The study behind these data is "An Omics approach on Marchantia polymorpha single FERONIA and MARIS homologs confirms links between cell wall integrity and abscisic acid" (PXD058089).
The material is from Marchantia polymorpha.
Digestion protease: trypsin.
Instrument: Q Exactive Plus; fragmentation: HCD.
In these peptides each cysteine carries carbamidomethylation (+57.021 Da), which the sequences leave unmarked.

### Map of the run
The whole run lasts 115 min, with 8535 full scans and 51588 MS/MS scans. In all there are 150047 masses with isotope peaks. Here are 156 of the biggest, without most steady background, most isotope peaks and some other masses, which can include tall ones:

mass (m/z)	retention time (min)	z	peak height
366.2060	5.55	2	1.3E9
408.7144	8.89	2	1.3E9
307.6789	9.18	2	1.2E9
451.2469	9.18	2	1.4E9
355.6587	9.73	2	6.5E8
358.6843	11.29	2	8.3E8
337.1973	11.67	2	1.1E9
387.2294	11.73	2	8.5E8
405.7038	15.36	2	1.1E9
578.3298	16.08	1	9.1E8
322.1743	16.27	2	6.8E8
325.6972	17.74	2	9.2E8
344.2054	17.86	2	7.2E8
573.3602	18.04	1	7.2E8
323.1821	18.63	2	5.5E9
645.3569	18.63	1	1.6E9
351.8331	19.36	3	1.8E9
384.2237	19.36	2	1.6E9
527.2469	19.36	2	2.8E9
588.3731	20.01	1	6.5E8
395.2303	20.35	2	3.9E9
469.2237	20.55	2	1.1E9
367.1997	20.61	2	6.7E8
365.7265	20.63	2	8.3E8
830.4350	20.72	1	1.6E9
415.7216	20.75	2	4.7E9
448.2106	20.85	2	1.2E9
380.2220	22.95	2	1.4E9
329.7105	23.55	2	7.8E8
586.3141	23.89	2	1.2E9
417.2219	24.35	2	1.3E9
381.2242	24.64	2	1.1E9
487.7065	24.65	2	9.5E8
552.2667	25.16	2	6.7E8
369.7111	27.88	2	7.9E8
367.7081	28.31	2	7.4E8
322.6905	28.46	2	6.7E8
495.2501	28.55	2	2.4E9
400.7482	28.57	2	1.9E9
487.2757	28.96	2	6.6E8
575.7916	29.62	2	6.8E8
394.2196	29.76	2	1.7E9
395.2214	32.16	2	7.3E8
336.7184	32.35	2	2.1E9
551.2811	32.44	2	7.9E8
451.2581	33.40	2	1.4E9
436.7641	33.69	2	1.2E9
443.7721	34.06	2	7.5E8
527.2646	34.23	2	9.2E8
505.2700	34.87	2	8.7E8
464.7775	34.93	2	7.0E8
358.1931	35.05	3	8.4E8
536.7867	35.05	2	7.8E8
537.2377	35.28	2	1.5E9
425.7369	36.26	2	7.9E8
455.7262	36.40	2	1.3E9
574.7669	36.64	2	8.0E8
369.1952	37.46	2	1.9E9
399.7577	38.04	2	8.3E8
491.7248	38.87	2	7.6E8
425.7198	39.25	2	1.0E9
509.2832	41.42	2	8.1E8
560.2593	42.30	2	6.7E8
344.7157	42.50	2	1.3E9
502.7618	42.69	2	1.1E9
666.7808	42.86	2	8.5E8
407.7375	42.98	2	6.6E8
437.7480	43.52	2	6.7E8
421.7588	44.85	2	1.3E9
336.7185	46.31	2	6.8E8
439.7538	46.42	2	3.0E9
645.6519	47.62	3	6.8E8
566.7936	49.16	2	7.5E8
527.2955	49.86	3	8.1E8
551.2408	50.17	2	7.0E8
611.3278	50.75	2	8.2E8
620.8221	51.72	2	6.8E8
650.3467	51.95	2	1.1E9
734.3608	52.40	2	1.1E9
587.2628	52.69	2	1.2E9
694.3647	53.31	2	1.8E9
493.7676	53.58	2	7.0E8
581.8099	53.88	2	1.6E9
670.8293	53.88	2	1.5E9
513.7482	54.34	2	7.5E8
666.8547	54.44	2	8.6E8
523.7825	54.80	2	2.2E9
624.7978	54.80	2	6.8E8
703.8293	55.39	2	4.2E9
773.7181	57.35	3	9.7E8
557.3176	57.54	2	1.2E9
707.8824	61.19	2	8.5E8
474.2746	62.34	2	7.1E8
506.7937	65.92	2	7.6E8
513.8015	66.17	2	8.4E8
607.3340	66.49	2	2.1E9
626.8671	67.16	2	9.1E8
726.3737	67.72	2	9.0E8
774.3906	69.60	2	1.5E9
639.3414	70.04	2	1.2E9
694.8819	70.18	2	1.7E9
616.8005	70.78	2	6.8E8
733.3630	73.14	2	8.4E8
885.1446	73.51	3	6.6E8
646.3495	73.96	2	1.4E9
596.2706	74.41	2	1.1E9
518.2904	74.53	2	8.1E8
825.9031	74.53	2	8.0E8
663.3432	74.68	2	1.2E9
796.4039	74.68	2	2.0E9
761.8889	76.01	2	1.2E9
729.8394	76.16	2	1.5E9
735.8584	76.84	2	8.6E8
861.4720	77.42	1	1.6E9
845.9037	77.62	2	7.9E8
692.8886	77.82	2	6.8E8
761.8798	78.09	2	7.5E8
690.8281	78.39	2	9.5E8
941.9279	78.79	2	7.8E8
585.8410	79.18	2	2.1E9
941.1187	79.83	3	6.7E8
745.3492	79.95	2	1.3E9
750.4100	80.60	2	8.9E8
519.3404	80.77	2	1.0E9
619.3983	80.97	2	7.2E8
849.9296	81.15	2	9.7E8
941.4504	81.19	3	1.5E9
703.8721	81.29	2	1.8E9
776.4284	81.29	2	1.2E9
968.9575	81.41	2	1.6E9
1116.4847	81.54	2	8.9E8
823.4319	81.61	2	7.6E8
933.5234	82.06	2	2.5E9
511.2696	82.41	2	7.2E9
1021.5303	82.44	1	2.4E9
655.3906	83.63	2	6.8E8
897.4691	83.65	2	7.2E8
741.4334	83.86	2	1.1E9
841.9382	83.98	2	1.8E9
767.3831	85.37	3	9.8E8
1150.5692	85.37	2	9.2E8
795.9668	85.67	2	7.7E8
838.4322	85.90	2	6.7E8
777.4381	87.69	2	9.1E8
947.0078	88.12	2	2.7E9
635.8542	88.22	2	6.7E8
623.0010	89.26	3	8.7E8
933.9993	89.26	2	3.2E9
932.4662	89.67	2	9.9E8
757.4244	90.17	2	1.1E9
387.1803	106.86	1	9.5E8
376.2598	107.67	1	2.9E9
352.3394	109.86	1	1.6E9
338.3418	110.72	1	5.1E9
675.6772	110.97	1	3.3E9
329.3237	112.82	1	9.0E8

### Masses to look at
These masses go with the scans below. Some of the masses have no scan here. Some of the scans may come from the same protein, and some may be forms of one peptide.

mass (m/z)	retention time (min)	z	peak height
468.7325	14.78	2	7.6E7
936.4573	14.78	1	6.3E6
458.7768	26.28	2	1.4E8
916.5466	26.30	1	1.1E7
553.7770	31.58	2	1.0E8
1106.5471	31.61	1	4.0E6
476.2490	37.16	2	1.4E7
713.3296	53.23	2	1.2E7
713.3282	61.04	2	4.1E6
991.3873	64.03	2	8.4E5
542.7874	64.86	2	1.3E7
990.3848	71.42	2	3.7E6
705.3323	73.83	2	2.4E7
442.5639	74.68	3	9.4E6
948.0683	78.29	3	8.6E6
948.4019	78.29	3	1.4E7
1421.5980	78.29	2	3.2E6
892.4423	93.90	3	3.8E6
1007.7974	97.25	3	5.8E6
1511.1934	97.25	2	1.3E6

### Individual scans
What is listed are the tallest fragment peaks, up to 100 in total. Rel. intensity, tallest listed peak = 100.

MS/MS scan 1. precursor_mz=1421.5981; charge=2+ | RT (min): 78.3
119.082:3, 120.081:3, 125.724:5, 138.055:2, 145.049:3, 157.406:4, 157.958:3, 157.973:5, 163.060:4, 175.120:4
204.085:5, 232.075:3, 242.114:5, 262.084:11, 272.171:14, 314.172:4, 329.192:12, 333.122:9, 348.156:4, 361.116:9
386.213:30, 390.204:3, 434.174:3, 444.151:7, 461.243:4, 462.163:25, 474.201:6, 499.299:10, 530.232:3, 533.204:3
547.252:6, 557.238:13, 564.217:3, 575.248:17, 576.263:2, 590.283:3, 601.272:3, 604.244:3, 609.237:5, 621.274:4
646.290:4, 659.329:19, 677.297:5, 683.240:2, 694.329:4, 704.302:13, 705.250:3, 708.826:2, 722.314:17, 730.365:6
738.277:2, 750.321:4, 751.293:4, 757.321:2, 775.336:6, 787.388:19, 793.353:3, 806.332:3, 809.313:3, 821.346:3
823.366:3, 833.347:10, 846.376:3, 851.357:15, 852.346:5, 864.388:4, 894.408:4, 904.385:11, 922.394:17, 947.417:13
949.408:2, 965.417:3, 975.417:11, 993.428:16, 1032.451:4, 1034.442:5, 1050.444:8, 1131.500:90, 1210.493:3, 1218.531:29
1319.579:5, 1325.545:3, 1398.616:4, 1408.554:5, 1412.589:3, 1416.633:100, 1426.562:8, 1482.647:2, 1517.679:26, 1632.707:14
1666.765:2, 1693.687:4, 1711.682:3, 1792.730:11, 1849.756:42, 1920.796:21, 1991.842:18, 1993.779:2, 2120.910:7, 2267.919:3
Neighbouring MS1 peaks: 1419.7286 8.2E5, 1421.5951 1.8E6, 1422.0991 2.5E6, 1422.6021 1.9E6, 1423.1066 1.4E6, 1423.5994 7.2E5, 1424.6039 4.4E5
Proposed sequence: TCAELFEAAGCDTPTSPSCGACLGGPR 0.99
Peak labels: 175.12 y1 +R, 272.17 y2 +P, 329.19 y3 +G, 386.21 y4 +G, 499.30 y5 +L, 659.33 y6 +C, 730.37 y7 +A, 787.39 y8 +G, 947.42 y9 +C, 1034.44 y10 +S, 1131.50 y11 +P, 1218.53 y12 +S, 1319.58 y13 +T, 1416.63 y14 +P, 708.83 y14 2+, 1517.68 y15 +T, 1632.71 y16 +D, 1792.73 y17 +C, 1849.76 y18 +G, 1920.80 y19 +A, 1991.84 y20 +A, 2267.92 y22 +FE, 262.08 b2 +TC, 333.12 b3 +A, 462.16 b4 +E, 575.25 b5 +L, 722.31 b6 +F, 851.36 b7 +E, 922.39 b8 +A, 993.43 b9 +A, 1050.44 b10 +G, 1210.49 b11 +C, 1426.56 b13 +DT, 1711.68 b16 +PTS, 1398.62 y14-H2O, 444.15 b4-H2O, 557.24 b5-H2O, 704.30 b6-H2O, 833.35 b7-H2O, 904.39 b8-H2O, 975.42 b9-H2O, 1032.45 b10-H2O, 1408.55 b13-H2O, 1693.69 b16-H2O, 547.25 a5, 823.37 a7, 1412.59 parent-H2O 2+, 232.08 int. CA, 314.17 int. AEL, 348.16 int. FEA, 361.12 int. CAE, 390.20 int. ELF, 474.20 int. CAEL, 120.08 imm F

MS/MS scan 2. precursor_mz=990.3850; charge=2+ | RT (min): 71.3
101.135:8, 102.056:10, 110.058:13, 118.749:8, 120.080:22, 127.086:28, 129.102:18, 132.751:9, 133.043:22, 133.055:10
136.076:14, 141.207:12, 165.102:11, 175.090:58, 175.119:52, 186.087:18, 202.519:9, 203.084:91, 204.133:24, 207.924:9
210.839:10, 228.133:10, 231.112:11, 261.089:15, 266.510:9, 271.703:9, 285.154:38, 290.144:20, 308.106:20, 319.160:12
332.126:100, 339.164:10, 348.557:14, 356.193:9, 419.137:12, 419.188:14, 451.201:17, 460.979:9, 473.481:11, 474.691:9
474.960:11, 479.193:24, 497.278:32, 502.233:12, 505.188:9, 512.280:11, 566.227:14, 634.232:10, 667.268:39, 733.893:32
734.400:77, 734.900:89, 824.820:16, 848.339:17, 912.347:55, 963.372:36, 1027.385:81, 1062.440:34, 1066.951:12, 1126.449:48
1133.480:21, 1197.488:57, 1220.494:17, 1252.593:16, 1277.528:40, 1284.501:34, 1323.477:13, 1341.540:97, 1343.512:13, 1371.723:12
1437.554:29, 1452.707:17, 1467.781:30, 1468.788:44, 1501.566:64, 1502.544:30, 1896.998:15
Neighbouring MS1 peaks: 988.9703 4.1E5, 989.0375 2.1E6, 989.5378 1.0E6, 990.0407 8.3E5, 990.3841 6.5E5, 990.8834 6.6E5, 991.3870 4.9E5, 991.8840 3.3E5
Proposed sequence: AMEFCGSAVDNMTM[+15.9949]EDR 0.99
Peak labels: 175.12 y1 +R, 290.14 y2 +D, 419.19 y3 +E, 566.23 y4 +M[+15.9949], 667.27 y5 +T, 912.35 y7 +NM, 1027.39 y8 +D, 1126.45 y9 +V, 1197.49 y10 +A, 1284.50 y11 +S, 1341.54 y12 +G, 1501.57 y13 +C, 824.82 y14 2+ +F, 203.08 b2 +AM, 332.13 b3 +E, 479.19 b4 +F, 505.19 y8-H2O 2+, 1133.48 y10-CH4SO, 175.09 a2, 451.20 a4, 261.09 int. ME, 308.11 int. FC, 102.06 imm E, 120.08 imm F, 133.04 imm C(cam)

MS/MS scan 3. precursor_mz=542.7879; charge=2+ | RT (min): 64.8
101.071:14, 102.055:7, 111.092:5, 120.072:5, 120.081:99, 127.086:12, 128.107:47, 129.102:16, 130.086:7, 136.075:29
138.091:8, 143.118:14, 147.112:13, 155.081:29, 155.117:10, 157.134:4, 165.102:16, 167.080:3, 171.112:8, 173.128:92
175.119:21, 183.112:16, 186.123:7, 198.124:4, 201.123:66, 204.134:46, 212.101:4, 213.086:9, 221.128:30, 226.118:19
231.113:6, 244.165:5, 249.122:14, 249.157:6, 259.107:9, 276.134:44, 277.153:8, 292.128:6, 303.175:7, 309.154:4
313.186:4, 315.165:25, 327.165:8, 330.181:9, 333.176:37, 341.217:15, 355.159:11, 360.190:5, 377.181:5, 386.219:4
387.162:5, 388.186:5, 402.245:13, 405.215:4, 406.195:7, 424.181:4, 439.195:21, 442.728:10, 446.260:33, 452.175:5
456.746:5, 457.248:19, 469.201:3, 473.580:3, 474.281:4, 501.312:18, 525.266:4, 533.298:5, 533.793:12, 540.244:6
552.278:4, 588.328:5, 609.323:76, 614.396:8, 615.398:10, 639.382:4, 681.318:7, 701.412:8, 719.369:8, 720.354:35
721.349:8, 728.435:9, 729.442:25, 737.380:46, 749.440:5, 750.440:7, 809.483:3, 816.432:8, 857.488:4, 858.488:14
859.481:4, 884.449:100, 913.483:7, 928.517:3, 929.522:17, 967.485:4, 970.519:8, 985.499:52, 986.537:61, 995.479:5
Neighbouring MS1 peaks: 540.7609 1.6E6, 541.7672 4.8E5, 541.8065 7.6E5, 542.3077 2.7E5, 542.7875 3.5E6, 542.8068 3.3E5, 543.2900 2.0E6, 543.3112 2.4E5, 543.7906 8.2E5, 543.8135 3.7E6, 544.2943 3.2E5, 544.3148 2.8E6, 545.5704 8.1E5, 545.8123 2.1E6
Proposed sequence: VTFQYLEGK 0.99
Peak labels: 147.11 y1 +K, 204.13 y2 +G, 333.18 y3 +E, 446.26 y4 +L, 609.32 y5 +Y, 737.38 y6 +Q, 884.45 y7 +F, 442.73 y7 2+, 985.50 y8 +T, 201.12 b2 +VT, 129.10 y1-H2O, 130.09 y1-NH3, 186.12 y2-H2O, 315.17 y3-H2O, 719.37 y6-H2O, 720.35 y6-NH3, 360.19 y6-H2O 2+, 967.49 y8-H2O, 183.11 b2-H2O, 330.18 b3-H2O, 173.13 a2, 221.13 int. TF-CO, 231.11 int. TF-H2O, 249.12 int. TF, 249.16 int. YL-CO, 276.13 int. FQ, 277.15 int. YL, 292.13 int. QY, 377.18 int. TFQ, 388.19 int. YLE-H2O, 405.22 int. QYL, 406.20 int. YLE, 439.20 int. FQY, 540.24 int. TFQY, 552.28 int. FQYL, 101.07 imm Q, 102.06 imm E, 120.08 imm F, 136.08 imm Y

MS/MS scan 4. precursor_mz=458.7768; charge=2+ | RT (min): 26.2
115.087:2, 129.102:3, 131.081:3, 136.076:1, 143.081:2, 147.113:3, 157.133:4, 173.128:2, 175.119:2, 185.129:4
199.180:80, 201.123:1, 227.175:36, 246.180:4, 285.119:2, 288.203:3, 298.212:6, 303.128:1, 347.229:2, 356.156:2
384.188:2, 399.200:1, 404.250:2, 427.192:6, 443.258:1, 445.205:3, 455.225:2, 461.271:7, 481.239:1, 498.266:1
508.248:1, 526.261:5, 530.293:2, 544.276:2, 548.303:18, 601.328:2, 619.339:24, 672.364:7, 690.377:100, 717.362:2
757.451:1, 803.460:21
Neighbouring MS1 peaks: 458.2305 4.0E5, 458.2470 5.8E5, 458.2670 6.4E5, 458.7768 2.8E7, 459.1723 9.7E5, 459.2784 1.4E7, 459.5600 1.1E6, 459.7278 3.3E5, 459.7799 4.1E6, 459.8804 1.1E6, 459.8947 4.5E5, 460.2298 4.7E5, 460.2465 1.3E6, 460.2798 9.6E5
Proposed sequence: ILAASGGTVK 0.99
Peak labels: 147.11 y1 +K, 246.18 y2 +V, 347.23 y3 +T, 404.25 y4 +G, 461.27 y5 +G, 548.30 y6 +S, 619.34 y7 +A, 690.38 y8 +A, 803.46 y9 +L, 227.18 b2 +IL, 298.21 b3 +A, 129.10 y1-H2O, 443.26 y5-H2O, 530.29 y6-H2O, 601.33 y7-H2O, 672.36 y8-H2O, 199.18 a2, 115.09 int. AA-CO, 143.08 int. AA, 157.13 int. LA-CO, 173.13 int. TV-CO, 185.13 int. LA, 201.12 int. TV, 303.13 int. SGGT

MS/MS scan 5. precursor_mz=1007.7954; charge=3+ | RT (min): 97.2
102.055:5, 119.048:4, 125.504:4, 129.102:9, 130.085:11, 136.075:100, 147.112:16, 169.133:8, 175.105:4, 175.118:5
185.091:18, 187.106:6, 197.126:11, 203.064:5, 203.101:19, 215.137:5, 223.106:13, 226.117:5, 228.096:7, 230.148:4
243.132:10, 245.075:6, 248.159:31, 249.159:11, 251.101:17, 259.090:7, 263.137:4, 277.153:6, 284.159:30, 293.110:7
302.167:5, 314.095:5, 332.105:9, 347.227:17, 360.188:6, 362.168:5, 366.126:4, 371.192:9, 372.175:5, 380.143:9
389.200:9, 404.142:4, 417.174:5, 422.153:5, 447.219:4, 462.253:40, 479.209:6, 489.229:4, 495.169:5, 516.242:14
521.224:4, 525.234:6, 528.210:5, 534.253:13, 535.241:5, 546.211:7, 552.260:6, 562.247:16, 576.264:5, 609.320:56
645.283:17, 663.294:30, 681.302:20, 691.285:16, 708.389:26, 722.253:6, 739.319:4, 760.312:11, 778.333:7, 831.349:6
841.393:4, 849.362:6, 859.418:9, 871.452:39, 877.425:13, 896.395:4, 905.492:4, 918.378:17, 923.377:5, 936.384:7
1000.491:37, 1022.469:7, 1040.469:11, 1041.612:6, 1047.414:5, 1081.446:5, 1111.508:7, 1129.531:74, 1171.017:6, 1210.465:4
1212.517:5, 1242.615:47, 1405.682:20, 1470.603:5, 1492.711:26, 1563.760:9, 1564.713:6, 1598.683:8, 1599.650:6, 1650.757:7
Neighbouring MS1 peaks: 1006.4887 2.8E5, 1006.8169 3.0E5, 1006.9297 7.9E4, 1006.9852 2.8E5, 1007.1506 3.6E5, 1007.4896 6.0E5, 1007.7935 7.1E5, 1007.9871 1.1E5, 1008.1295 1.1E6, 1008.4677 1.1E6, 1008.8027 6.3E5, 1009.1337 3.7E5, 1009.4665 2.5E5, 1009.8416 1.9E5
Proposed sequence: TTVSYEPVYSDESASYIEEYVFDVTK 0.99
Peak labels: 147.11 y1 +K, 248.16 y2 +T, 347.23 y3 +V, 462.25 y4 +D, 609.32 y5 +F, 708.39 y6 +V, 871.45 y7 +Y, 1000.49 y8 +E, 1129.53 y9 +E, 1242.62 y10 +I, 1405.68 y11 +Y, 1492.71 y12 +S, 1563.76 y13 +A, 203.10 b2 +TT, 302.17 b3 +V, 389.20 b4 +S, 552.26 b5 +Y, 681.30 b6 +E, 877.43 b8 +PV, 129.10 y1-H2O, 130.09 y1-NH3, 230.15 y2-H2O, 185.09 b2-H2O, 284.16 b3-H2O, 371.19 b4-H2O, 534.25 b5-H2O, 663.29 b6-H2O, 859.42 b8-H2O, 1022.47 b9-H2O, 1598.68 b15-H2O, 175.11 a2, 169.13 int. PV-CO, 187.11 int. VS, 197.13 int. PV, 203.06 int. SD, 215.14 int. IE-CO, 223.11 int. SY-CO, 243.13 int. IE, 245.08 int. DE, 249.16 int. YI-CO, 251.10 int. SY, 259.09 int. EE, 263.14 int. VY, 277.15 int. YI, 293.11 int. YE, 314.10 int. SDE-H2O, 332.11 int. SDE, 360.19 int. PVY, 362.17 int. VFD, 366.13 int. YSD, 372.18 int. IEE, 380.14 int. SYE, 404.14 int. EEY-H2O, 422.15 int. EEY, 447.22 int. PVYS, 479.21 int. VSYE, 489.23 int. YEPV, 495.17 int. YSDE, 521.22 int. EEYV, 525.23 int. YVFD, 562.25 int. PVYSD, 691.29 int. PVYSDE, 102.06 imm E, 136.08 imm Y

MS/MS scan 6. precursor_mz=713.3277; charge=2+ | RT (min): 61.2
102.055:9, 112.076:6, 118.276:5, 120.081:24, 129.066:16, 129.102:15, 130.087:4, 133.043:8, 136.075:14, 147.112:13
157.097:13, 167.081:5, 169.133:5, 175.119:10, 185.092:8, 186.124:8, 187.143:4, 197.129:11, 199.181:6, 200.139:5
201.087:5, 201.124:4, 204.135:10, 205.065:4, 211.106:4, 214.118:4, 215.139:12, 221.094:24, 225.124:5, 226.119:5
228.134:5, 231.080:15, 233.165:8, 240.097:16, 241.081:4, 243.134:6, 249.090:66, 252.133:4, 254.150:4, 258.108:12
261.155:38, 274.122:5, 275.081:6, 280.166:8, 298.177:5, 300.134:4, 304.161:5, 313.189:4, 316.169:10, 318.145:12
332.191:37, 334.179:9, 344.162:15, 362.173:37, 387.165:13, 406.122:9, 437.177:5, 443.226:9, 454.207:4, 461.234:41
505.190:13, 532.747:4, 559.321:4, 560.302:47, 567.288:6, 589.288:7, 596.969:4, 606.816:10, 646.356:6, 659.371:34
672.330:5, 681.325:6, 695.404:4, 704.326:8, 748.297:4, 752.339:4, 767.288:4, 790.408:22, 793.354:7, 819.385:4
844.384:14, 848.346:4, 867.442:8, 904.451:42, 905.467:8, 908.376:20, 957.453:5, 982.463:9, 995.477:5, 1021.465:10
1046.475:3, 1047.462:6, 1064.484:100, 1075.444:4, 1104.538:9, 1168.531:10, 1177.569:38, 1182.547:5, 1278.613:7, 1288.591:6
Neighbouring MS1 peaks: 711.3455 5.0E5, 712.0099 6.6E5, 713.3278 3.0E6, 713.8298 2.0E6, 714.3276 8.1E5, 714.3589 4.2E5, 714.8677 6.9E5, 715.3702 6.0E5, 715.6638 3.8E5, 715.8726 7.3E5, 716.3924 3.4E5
Proposed sequence: M[+15.9949]TICNMVVEAGGK 0.99
Peak labels: 147.11 y1 +K, 204.14 y2 +G, 261.16 y3 +G, 332.19 y4 +A, 461.23 y5 +E, 560.30 y6 +V, 659.37 y7 +V, 790.41 y8 +M, 904.45 y9 +N, 1064.48 y10 +C, 532.75 y10 2+, 1177.57 y11 +I, 589.29 y11 2+, 1278.61 y12 +T, 249.09 b2 +M[+15.9949]T, 362.17 b3 +I, 767.29 b6 +CNM, 129.10 y1-H2O, 130.09 y1-NH3, 186.12 y2-H2O, 443.23 y5-H2O, 1046.48 y10-H2O, 1047.46 y10-NH3, 185.09 b2-CH4SO, 231.08 b2-H2O, 298.18 b3-CH4SO, 344.16 b3-H2O, 848.35 b7-H2O, 221.09 a2, 334.18 a3, 681.33 parent-CH4SO 2+, 704.33 parent-H2O 2+, 129.07 int. AG, 187.14 int. TI-CO, 197.13 int. TI-H2O, 201.09 int. EA, 215.14 int. TI, 240.10 int. EAG-H2O, 258.11 int. EAG, 274.12 int. IC, 275.08 int. CN, 406.12 int. CNM, 505.19 int. CNMV, 102.06 imm E, 133.04 imm C(cam)

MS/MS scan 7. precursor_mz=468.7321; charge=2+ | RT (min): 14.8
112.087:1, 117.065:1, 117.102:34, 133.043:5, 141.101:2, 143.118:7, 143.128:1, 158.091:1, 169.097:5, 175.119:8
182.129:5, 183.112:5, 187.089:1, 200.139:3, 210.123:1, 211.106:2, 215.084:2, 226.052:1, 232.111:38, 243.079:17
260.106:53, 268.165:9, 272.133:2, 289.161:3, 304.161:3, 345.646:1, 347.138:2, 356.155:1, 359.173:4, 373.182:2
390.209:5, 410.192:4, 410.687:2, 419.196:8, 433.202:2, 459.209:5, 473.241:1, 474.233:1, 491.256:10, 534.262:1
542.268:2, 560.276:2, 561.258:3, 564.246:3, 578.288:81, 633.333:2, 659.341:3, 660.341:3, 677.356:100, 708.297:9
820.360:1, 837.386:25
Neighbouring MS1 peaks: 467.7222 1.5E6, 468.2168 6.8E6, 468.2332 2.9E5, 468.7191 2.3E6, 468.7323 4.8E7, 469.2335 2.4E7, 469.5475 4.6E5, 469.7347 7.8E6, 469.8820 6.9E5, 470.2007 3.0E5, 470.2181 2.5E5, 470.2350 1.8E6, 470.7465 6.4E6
Proposed sequence: VCVSTTNR 0.99
Peak labels: 175.12 y1 +R, 289.16 y2 +N, 390.21 y3 +T, 491.26 y4 +T, 578.29 y5 +S, 677.36 y6 +V, 837.39 y7 +C, 419.20 y7 2+, 260.11 b2 +VC, 359.17 b3 +V, 158.09 y1-NH3, 272.13 y2-NH3, 373.18 y3-NH3, 473.24 y4-H2O, 474.23 y4-NH3, 560.28 y5-H2O, 561.26 y5-NH3, 659.34 y6-H2O, 820.36 y7-NH3, 410.19 y7-H2O 2+, 410.69 y7-NH3 2+, 232.11 a2, 347.14 int. CVS, 112.09 imm R-NH3, 133.04 imm C(cam)

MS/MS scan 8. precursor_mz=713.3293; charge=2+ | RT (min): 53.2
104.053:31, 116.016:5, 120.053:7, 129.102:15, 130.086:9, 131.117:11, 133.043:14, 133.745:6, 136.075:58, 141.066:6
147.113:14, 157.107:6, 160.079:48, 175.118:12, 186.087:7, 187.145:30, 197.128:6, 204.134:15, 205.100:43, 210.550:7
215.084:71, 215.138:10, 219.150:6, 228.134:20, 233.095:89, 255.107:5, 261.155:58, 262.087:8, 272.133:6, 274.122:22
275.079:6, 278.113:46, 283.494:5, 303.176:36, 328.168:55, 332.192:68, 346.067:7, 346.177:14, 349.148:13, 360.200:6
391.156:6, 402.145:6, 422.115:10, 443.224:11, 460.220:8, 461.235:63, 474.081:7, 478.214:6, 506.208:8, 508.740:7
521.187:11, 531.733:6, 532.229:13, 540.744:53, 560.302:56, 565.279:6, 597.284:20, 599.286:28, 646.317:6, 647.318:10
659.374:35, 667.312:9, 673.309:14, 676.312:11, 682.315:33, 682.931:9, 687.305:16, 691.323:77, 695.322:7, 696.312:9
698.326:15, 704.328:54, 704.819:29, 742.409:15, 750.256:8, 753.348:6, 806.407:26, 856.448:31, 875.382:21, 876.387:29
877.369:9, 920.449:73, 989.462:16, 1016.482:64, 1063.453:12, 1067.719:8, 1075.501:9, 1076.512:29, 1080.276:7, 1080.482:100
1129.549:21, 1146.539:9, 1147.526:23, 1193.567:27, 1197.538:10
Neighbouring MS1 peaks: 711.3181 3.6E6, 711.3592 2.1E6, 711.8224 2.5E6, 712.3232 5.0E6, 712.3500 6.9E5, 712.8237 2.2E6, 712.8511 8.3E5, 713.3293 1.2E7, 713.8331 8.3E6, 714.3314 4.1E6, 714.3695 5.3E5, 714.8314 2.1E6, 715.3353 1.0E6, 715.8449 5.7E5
The same precursor as scan 6, but 8 min earlier. A modification may sit on another residue here, which would move the fragments between the two sites. The peaks in common include scan 6's y1, y2, y3, y4, y5, y6 and y7.
Proposed sequence: MTICNM[+15.9949]VVEAGGK 0.99
Peak labels: 147.11 y1 +K, 204.13 y2 +G, 261.16 y3 +G, 332.19 y4 +A, 461.24 y5 +E, 560.30 y6 +V, 659.37 y7 +V, 806.41 y8 +M[+15.9949], 920.45 y9 +N, 1080.48 y10 +C, 540.74 y10 2+, 1193.57 y11 +I, 597.28 y11 2+, 233.10 b2 +MT, 346.18 b3 +I, 506.21 b4 +C, 129.10 y1-H2O, 130.09 y1-NH3, 443.22 y5-H2O, 742.41 y8-CH4SO, 856.45 y9-CH4SO, 1016.48 y10-CH4SO, 1063.45 y10-NH3, 531.73 y10-H2O 2+, 532.23 y10-NH3 2+, 215.08 b2-H2O, 328.17 b3-H2O, 750.26 b6-NH3, 205.10 a2, 478.21 a4, 704.33 parent-H2O 2+, 704.82 parent-NH3 2+, 186.09 int. AGG, 187.15 int. TI-CO, 197.13 int. TI-H2O, 215.14 int. TI, 262.09 int. NM[+15.9949], 274.12 int. IC, 275.08 int. CN, 422.12 int. CNM[+15.9949], 460.22 int. NM[+15.9949]VV, 521.19 int. CNM[+15.9949]V, 104.05 imm M, 133.04 imm C(cam)

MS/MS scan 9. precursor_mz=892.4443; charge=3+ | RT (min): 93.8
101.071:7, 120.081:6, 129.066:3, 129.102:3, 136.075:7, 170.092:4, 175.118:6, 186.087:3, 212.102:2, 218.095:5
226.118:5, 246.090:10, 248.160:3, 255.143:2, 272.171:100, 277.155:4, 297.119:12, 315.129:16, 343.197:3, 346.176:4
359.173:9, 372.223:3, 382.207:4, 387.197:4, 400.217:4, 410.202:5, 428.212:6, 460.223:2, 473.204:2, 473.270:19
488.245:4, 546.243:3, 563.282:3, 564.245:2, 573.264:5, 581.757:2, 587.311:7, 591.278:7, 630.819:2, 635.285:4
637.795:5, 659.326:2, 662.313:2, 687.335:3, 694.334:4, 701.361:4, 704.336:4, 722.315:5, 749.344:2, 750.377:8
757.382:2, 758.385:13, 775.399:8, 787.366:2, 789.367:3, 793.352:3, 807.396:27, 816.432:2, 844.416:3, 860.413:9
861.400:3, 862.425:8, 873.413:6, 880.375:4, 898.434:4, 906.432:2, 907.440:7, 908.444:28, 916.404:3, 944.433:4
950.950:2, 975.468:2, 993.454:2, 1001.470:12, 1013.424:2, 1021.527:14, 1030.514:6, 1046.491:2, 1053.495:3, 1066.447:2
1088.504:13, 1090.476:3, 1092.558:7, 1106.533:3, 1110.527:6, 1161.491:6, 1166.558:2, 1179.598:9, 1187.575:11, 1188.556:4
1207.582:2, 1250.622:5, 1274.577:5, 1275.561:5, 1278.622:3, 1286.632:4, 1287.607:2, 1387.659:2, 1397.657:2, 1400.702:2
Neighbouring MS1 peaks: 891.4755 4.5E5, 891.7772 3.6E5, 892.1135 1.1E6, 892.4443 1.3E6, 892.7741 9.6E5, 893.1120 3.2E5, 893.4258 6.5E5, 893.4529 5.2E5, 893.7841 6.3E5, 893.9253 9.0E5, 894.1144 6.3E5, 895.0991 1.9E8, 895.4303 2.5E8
Proposed sequence: EGQIYLASPFTAM[+15.9949]ASALTGYVTDPR 0.90
Peak labels: 175.12 y1 +R, 272.17 y2 +P, 387.20 y3 +D, 488.25 y4 +T, 587.31 y5 +V, 750.38 y6 +Y, 807.40 y7 +G, 908.44 y8 +T, 1021.53 y9 +L, 1092.56 y10 +A, 1179.60 y11 +S, 1250.62 y12 +A, 1397.66 y13 +M[+15.9949], 907.44 y17 2+, 950.95 y18 2+ +S, 315.13 b3 +EGQ, 428.21 b4 +I, 591.28 b5 +Y, 775.40 b7 +LA, 862.43 b8 +S, 1106.53 b10 +PF, 1207.58 b11 +T, 1278.62 b12 +A, 255.14 y2-NH3, 898.43 y17-H2O 2+, 297.12 b3-H2O, 410.20 b4-H2O, 573.26 b5-H2O, 687.34 b6-NH3, 757.38 b7-H2O, 844.42 b8-H2O, 400.22 a4, 563.28 a5, 186.09 int. GQ, 277.16 int. IY, 343.20 int. ASAL, 346.18 int. PFT, 564.25 int. PFTAM[+15.9949], 635.29 int. PFTAM[+15.9949]A, 101.07 imm Q, 120.08 imm F, 136.08 imm Y

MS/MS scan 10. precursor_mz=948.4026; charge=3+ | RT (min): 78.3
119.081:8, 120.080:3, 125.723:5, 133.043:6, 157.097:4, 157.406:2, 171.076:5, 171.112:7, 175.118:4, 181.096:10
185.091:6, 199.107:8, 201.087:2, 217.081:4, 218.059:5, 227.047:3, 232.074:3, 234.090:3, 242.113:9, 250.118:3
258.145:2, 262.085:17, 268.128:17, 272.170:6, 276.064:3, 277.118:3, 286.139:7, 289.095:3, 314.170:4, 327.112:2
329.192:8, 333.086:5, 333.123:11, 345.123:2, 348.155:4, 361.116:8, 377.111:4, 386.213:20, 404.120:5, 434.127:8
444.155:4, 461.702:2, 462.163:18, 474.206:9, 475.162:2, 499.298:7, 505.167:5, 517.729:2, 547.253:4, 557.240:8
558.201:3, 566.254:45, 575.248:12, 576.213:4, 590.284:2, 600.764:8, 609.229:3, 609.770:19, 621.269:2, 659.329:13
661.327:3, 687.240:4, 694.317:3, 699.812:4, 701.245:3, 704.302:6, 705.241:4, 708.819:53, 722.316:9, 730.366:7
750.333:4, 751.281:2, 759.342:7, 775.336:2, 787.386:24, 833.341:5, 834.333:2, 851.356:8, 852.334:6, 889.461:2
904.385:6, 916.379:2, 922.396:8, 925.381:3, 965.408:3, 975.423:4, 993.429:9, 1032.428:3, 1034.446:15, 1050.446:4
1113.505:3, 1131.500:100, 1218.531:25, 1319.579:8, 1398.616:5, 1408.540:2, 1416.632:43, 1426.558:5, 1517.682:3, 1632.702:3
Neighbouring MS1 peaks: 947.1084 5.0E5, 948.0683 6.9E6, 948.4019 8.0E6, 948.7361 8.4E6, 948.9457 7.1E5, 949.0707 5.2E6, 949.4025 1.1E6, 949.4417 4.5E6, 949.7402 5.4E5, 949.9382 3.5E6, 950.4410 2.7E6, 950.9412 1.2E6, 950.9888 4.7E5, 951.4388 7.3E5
Proposed sequence: TCAELFEAAGCDTPTSPSCGACLGGPR selected as M+1 0.99
Peak labels: 175.12 y1 +R, 272.17 y2 +P, 329.19 y3 +G, 386.21 y4 +G, 499.30 y5 +L, 659.33 y6 +C, 730.37 y7 +A, 787.39 y8 +G, 1034.45 y10 +SC, 517.73 y10 2+, 1131.50 y11 +P, 566.25 y11 2+, 1218.53 y12 +S, 609.77 y12 2+, 1319.58 y13 +T, 1416.63 y14 +P, 708.82 y14 2+, 1517.68 y15 +T, 759.34 y15 2+, 1632.70 y16 +D, 925.38 y18 2+ +GC, 262.09 b2 +TC, 333.12 b3 +A, 462.16 b4 +E, 575.25 b5 +L, 722.32 b6 +F, 851.36 b7 +E, 922.40 b8 +A, 993.43 b9 +A, 1050.45 b10 +G, 1426.56 b13 +CDT, 600.76 y12-H2O 2+, 1398.62 y14-H2O, 699.81 y14-H2O 2+, 750.33 y15-H2O 2+, 916.38 y18-H2O 2+, 444.16 b4-H2O, 557.24 b5-H2O, 704.30 b6-H2O, 833.34 b7-H2O, 904.39 b8-H2O, 975.42 b9-H2O, 1408.54 b13-H2O, 234.09 a2, 547.25 a5, 694.32 a6, 157.10 int. SP-CO, 171.11 int. LG, 181.10 int. TP-H2O, 185.09 int. SP, 199.11 int. TP, 201.09 int. AE, 217.08 int. DT, 218.06 int. GC, 232.07 int. CA, 268.13 int. PTS-H2O, 276.06 int. CD, 277.12 int. FE, 286.14 int. PTS, 289.10 int. AGC, 314.17 int. AEL, 327.11 int. PSC-H2O, 333.09 int. GCD, 345.12 int. PSC, 348.16 int. FEA, 361.12 int. CAE, 377.11 int. CDT, 404.12 int. AGCD, 120.08 imm F, 133.04 imm C(cam)

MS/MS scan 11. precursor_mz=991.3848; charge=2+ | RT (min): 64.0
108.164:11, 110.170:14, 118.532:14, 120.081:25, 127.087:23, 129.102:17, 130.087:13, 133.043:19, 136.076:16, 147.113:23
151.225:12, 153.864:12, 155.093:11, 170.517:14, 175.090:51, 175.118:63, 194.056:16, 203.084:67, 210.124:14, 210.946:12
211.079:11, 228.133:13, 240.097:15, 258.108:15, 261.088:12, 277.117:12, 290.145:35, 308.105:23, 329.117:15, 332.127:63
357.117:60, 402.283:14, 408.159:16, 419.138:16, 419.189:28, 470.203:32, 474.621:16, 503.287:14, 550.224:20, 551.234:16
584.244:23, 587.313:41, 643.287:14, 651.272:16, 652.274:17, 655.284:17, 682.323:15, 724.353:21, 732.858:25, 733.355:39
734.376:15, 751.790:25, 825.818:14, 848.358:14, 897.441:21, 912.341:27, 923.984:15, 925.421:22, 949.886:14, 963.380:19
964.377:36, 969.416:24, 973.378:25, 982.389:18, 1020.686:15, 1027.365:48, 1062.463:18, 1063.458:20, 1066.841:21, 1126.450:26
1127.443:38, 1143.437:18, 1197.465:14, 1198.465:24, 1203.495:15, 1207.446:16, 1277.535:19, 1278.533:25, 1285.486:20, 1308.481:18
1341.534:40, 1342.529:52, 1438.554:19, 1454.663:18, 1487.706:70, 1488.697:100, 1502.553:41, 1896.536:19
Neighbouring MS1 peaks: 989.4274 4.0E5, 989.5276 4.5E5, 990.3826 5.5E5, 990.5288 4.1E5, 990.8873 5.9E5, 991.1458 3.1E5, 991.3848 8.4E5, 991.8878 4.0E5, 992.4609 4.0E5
Proposed sequence: AMEFCGSAVDNM[+15.9949]TMEDR selected as M+2 0.95
Peak labels: 175.12 y1 +R, 290.15 y2 +D, 419.19 y3 +E, 550.22 y4 +M, 651.27 y5 +T, 912.34 y7 +NM[+15.9949], 1027.37 y8 +D, 1126.45 y9 +V, 1197.47 y10 +A, 1341.53 y12 +GS, 203.08 b2 +AM, 332.13 b3 +E, 848.36 y7-CH4SO, 963.38 y8-CH4SO, 1277.54 y12-CH4SO, 175.09 a2, 408.16 int. MEF, 120.08 imm F, 133.04 imm C(cam), 652.27 y5 M+1, 964.38 y8-CH4SO M+1, 1198.47 y10 M+1, 1278.53 y12-CH4SO M+1, 1342.53 y12 M+1

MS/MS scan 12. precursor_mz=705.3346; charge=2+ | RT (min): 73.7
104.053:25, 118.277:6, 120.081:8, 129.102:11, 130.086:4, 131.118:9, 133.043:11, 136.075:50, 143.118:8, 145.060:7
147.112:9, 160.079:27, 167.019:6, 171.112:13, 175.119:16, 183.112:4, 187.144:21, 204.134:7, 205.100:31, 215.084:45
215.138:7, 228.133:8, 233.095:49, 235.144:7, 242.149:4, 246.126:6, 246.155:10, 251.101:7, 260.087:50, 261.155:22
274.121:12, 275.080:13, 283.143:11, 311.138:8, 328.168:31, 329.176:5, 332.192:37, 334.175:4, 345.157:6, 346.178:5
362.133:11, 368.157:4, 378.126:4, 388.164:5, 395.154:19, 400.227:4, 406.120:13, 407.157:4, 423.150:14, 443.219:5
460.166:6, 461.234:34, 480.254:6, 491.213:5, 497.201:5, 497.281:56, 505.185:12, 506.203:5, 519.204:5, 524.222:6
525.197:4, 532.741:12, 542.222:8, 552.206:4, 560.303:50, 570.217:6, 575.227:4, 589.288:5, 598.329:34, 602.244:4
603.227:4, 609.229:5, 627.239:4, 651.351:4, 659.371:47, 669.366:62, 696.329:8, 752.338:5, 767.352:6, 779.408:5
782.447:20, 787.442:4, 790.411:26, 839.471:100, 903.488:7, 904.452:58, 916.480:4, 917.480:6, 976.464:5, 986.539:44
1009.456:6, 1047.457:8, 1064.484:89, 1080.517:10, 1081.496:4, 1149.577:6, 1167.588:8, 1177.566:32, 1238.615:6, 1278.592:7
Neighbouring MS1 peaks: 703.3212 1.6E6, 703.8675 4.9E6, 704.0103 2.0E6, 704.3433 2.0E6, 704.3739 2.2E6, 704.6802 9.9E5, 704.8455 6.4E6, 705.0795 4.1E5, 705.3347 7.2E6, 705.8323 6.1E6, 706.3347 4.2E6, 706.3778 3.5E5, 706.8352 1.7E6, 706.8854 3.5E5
Against scan 6, this peptide measures about 15.99 Da lighter. The peaks in common include scan 6's y6, y7, y8, y9, y10, y10 2+, y11 and y11 2+. Shifted by that mass: that scan's b3 to 346.18.
Proposed sequence: MTICNMVVEAGGK 0.99
Peak labels: 147.11 y1 +K, 204.13 y2 +G, 261.16 y3 +G, 332.19 y4 +A, 461.23 y5 +E, 560.30 y6 +V, 659.37 y7 +V, 790.41 y8 +M, 904.45 y9 +N, 1064.48 y10 +C, 532.74 y10 2+, 1177.57 y11 +I, 589.29 y11 2+, 233.10 b2 +MT, 346.18 b3 +I, 506.20 b4 +C, 129.10 y1-H2O, 130.09 y1-NH3, 443.22 y5-H2O, 1047.46 y10-NH3, 215.08 b2-H2O, 328.17 b3-H2O, 602.24 b5-H2O, 603.23 b5-NH3, 205.10 a2, 696.33 parent-H2O 2+, 187.14 int. TI-CO, 215.14 int. TI, 246.13 int. IC-CO, 274.12 int. IC, 275.08 int. CN, 345.16 int. NMV, 388.16 int. ICN, 406.12 int. CNM, 505.19 int. CNMV, 519.20 int. ICNM, 104.05 imm M, 133.04 imm C(cam)

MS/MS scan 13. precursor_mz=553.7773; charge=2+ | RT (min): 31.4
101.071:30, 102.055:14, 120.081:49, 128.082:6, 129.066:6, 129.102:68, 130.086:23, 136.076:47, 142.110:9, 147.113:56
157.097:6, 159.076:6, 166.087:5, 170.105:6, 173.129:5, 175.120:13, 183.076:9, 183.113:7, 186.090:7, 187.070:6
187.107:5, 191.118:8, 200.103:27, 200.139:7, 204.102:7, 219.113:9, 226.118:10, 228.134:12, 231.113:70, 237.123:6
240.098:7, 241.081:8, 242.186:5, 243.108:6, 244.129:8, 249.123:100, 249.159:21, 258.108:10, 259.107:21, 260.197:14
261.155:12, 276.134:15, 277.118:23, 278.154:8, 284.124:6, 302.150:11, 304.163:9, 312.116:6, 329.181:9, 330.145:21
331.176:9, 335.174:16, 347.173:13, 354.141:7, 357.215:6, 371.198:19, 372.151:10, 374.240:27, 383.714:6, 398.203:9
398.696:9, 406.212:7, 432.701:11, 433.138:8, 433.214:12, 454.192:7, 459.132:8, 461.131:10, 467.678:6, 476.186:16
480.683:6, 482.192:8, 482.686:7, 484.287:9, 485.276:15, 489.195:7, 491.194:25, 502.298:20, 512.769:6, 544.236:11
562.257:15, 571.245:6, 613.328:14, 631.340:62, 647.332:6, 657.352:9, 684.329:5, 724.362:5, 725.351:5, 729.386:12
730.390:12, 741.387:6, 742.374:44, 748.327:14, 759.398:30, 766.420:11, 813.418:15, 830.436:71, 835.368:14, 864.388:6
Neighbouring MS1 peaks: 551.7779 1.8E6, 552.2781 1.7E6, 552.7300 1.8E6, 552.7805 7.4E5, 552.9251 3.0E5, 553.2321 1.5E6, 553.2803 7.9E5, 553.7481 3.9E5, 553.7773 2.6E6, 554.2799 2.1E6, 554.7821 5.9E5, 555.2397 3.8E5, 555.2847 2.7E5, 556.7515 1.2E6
Proposed sequence: EFAQEQNIK 0.99
Peak labels: 147.11 y1 +K, 260.20 y2 +I, 374.24 y3 +N, 502.30 y4 +Q, 631.34 y5 +E, 759.40 y6 +Q, 830.44 y7 +A, 277.12 b2 +EF, 129.10 y1-H2O, 130.09 y1-NH3, 242.19 y2-H2O, 357.22 y3-NH3, 484.29 y4-H2O, 485.28 y4-NH3, 613.33 y5-H2O, 741.39 y6-H2O, 742.37 y6-NH3, 371.20 y6-H2O 2+, 259.11 b2-H2O, 330.15 b3-H2O, 102.06 a1, 249.12 a2, 191.12 int. FA-CO, 200.10 int. AQ, 200.14 int. NI-CO, 219.11 int. FA, 228.13 int. NI, 240.10 int. QE-H2O, 243.11 int. QN, 258.11 int. QE, 347.17 int. FAQ, 354.14 int. EQN-H2O, 372.15 int. EQN, 101.07 imm Q, 120.08 imm F

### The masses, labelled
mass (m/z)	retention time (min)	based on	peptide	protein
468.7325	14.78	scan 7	VCVSTTNR	Aconitase/3-isopropylmalate dehydratase large subunit alpha/beta/alpha domain-containing protein (A0A176VF13)
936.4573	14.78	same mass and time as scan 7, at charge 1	VCVSTTNR	Aconitase/3-isopropylmalate dehydratase large subunit alpha/beta/alpha domain-containing protein (A0A176VF13)
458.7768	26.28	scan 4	ILAASGGTVK	Aconitase/3-isopropylmalate dehydratase large subunit alpha/beta/alpha domain-containing protein (A0A176VF13)
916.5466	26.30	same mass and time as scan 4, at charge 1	ILAASGGTVK	Aconitase/3-isopropylmalate dehydratase large subunit alpha/beta/alpha domain-containing protein (A0A176VF13)
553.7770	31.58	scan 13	EFAQEQNIK	Aconitase/3-isopropylmalate dehydratase large subunit alpha/beta/alpha domain-containing protein (A0A176VF13)
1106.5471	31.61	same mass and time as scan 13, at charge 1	EFAQEQNIK	Aconitase/3-isopropylmalate dehydratase large subunit alpha/beta/alpha domain-containing protein (A0A176VF13)
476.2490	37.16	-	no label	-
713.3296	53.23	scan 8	MTICNM[+15.9949]VVEAGGK	Aconitase/3-isopropylmalate dehydratase large subunit alpha/beta/alpha domain-containing protein (A0A176VF13)
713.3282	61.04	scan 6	M[+15.9949]TICNMVVEAGGK	Aconitase/3-isopropylmalate dehydratase large subunit alpha/beta/alpha domain-containing protein (A0A176VF13)
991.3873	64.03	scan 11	AMEFCGSAVDNM[+15.9949]TMEDR selected as M+2	Aconitase/3-isopropylmalate dehydratase large subunit alpha/beta/alpha domain-containing protein (A0A176VF13)
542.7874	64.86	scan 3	VTFQYLEGK	Aconitase/3-isopropylmalate dehydratase large subunit alpha/beta/alpha domain-containing protein (A0A176VF13)
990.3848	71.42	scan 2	AMEFCGSAVDNMTM[+15.9949]EDR	Aconitase/3-isopropylmalate dehydratase large subunit alpha/beta/alpha domain-containing protein (A0A176VF13)
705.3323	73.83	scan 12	MTICNMVVEAGGK	Aconitase/3-isopropylmalate dehydratase large subunit alpha/beta/alpha domain-containing protein (A0A176VF13)
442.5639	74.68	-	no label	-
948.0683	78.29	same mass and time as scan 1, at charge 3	TCAELFEAAGCDTPTSPSCGACLGGPR	Aconitase/3-isopropylmalate dehydratase large subunit alpha/beta/alpha domain-containing protein (A0A176VF13)
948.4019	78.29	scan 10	TCAELFEAAGCDTPTSPSCGACLGGPR selected as M+1	Aconitase/3-isopropylmalate dehydratase large subunit alpha/beta/alpha domain-containing protein (A0A176VF13)
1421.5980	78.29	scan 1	TCAELFEAAGCDTPTSPSCGACLGGPR	Aconitase/3-isopropylmalate dehydratase large subunit alpha/beta/alpha domain-containing protein (A0A176VF13)
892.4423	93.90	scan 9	EGQIYLASPFTAM[+15.9949]ASALTGYVTDPR	Aconitase/3-isopropylmalate dehydratase large subunit alpha/beta/alpha domain-containing protein (A0A176VF13)
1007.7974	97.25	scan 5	TTVSYEPVYSDESASYIEEYVFDVTK	Aconitase/3-isopropylmalate dehydratase large subunit alpha/beta/alpha domain-containing protein (A0A176VF13)
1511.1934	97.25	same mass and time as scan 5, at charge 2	TTVSYEPVYSDESASYIEEYVFDVTK	Aconitase/3-isopropylmalate dehydratase large subunit alpha/beta/alpha domain-containing protein (A0A176VF13)

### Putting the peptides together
- Scans 1, 2, 3, 4, 5, 6, 7, 8, 9, 10, 11, 12 and 13: 9 peptides of Aconitase/3-isopropylmalate dehydratase large subunit alpha/beta/alpha domain-containing protein (AXG93_1783s1150, A0A176VF13). These scans cover residues 155-163, 276-305, 314-348, 395-404, 431-457, 468-475 and 485-509 of its 512 residues.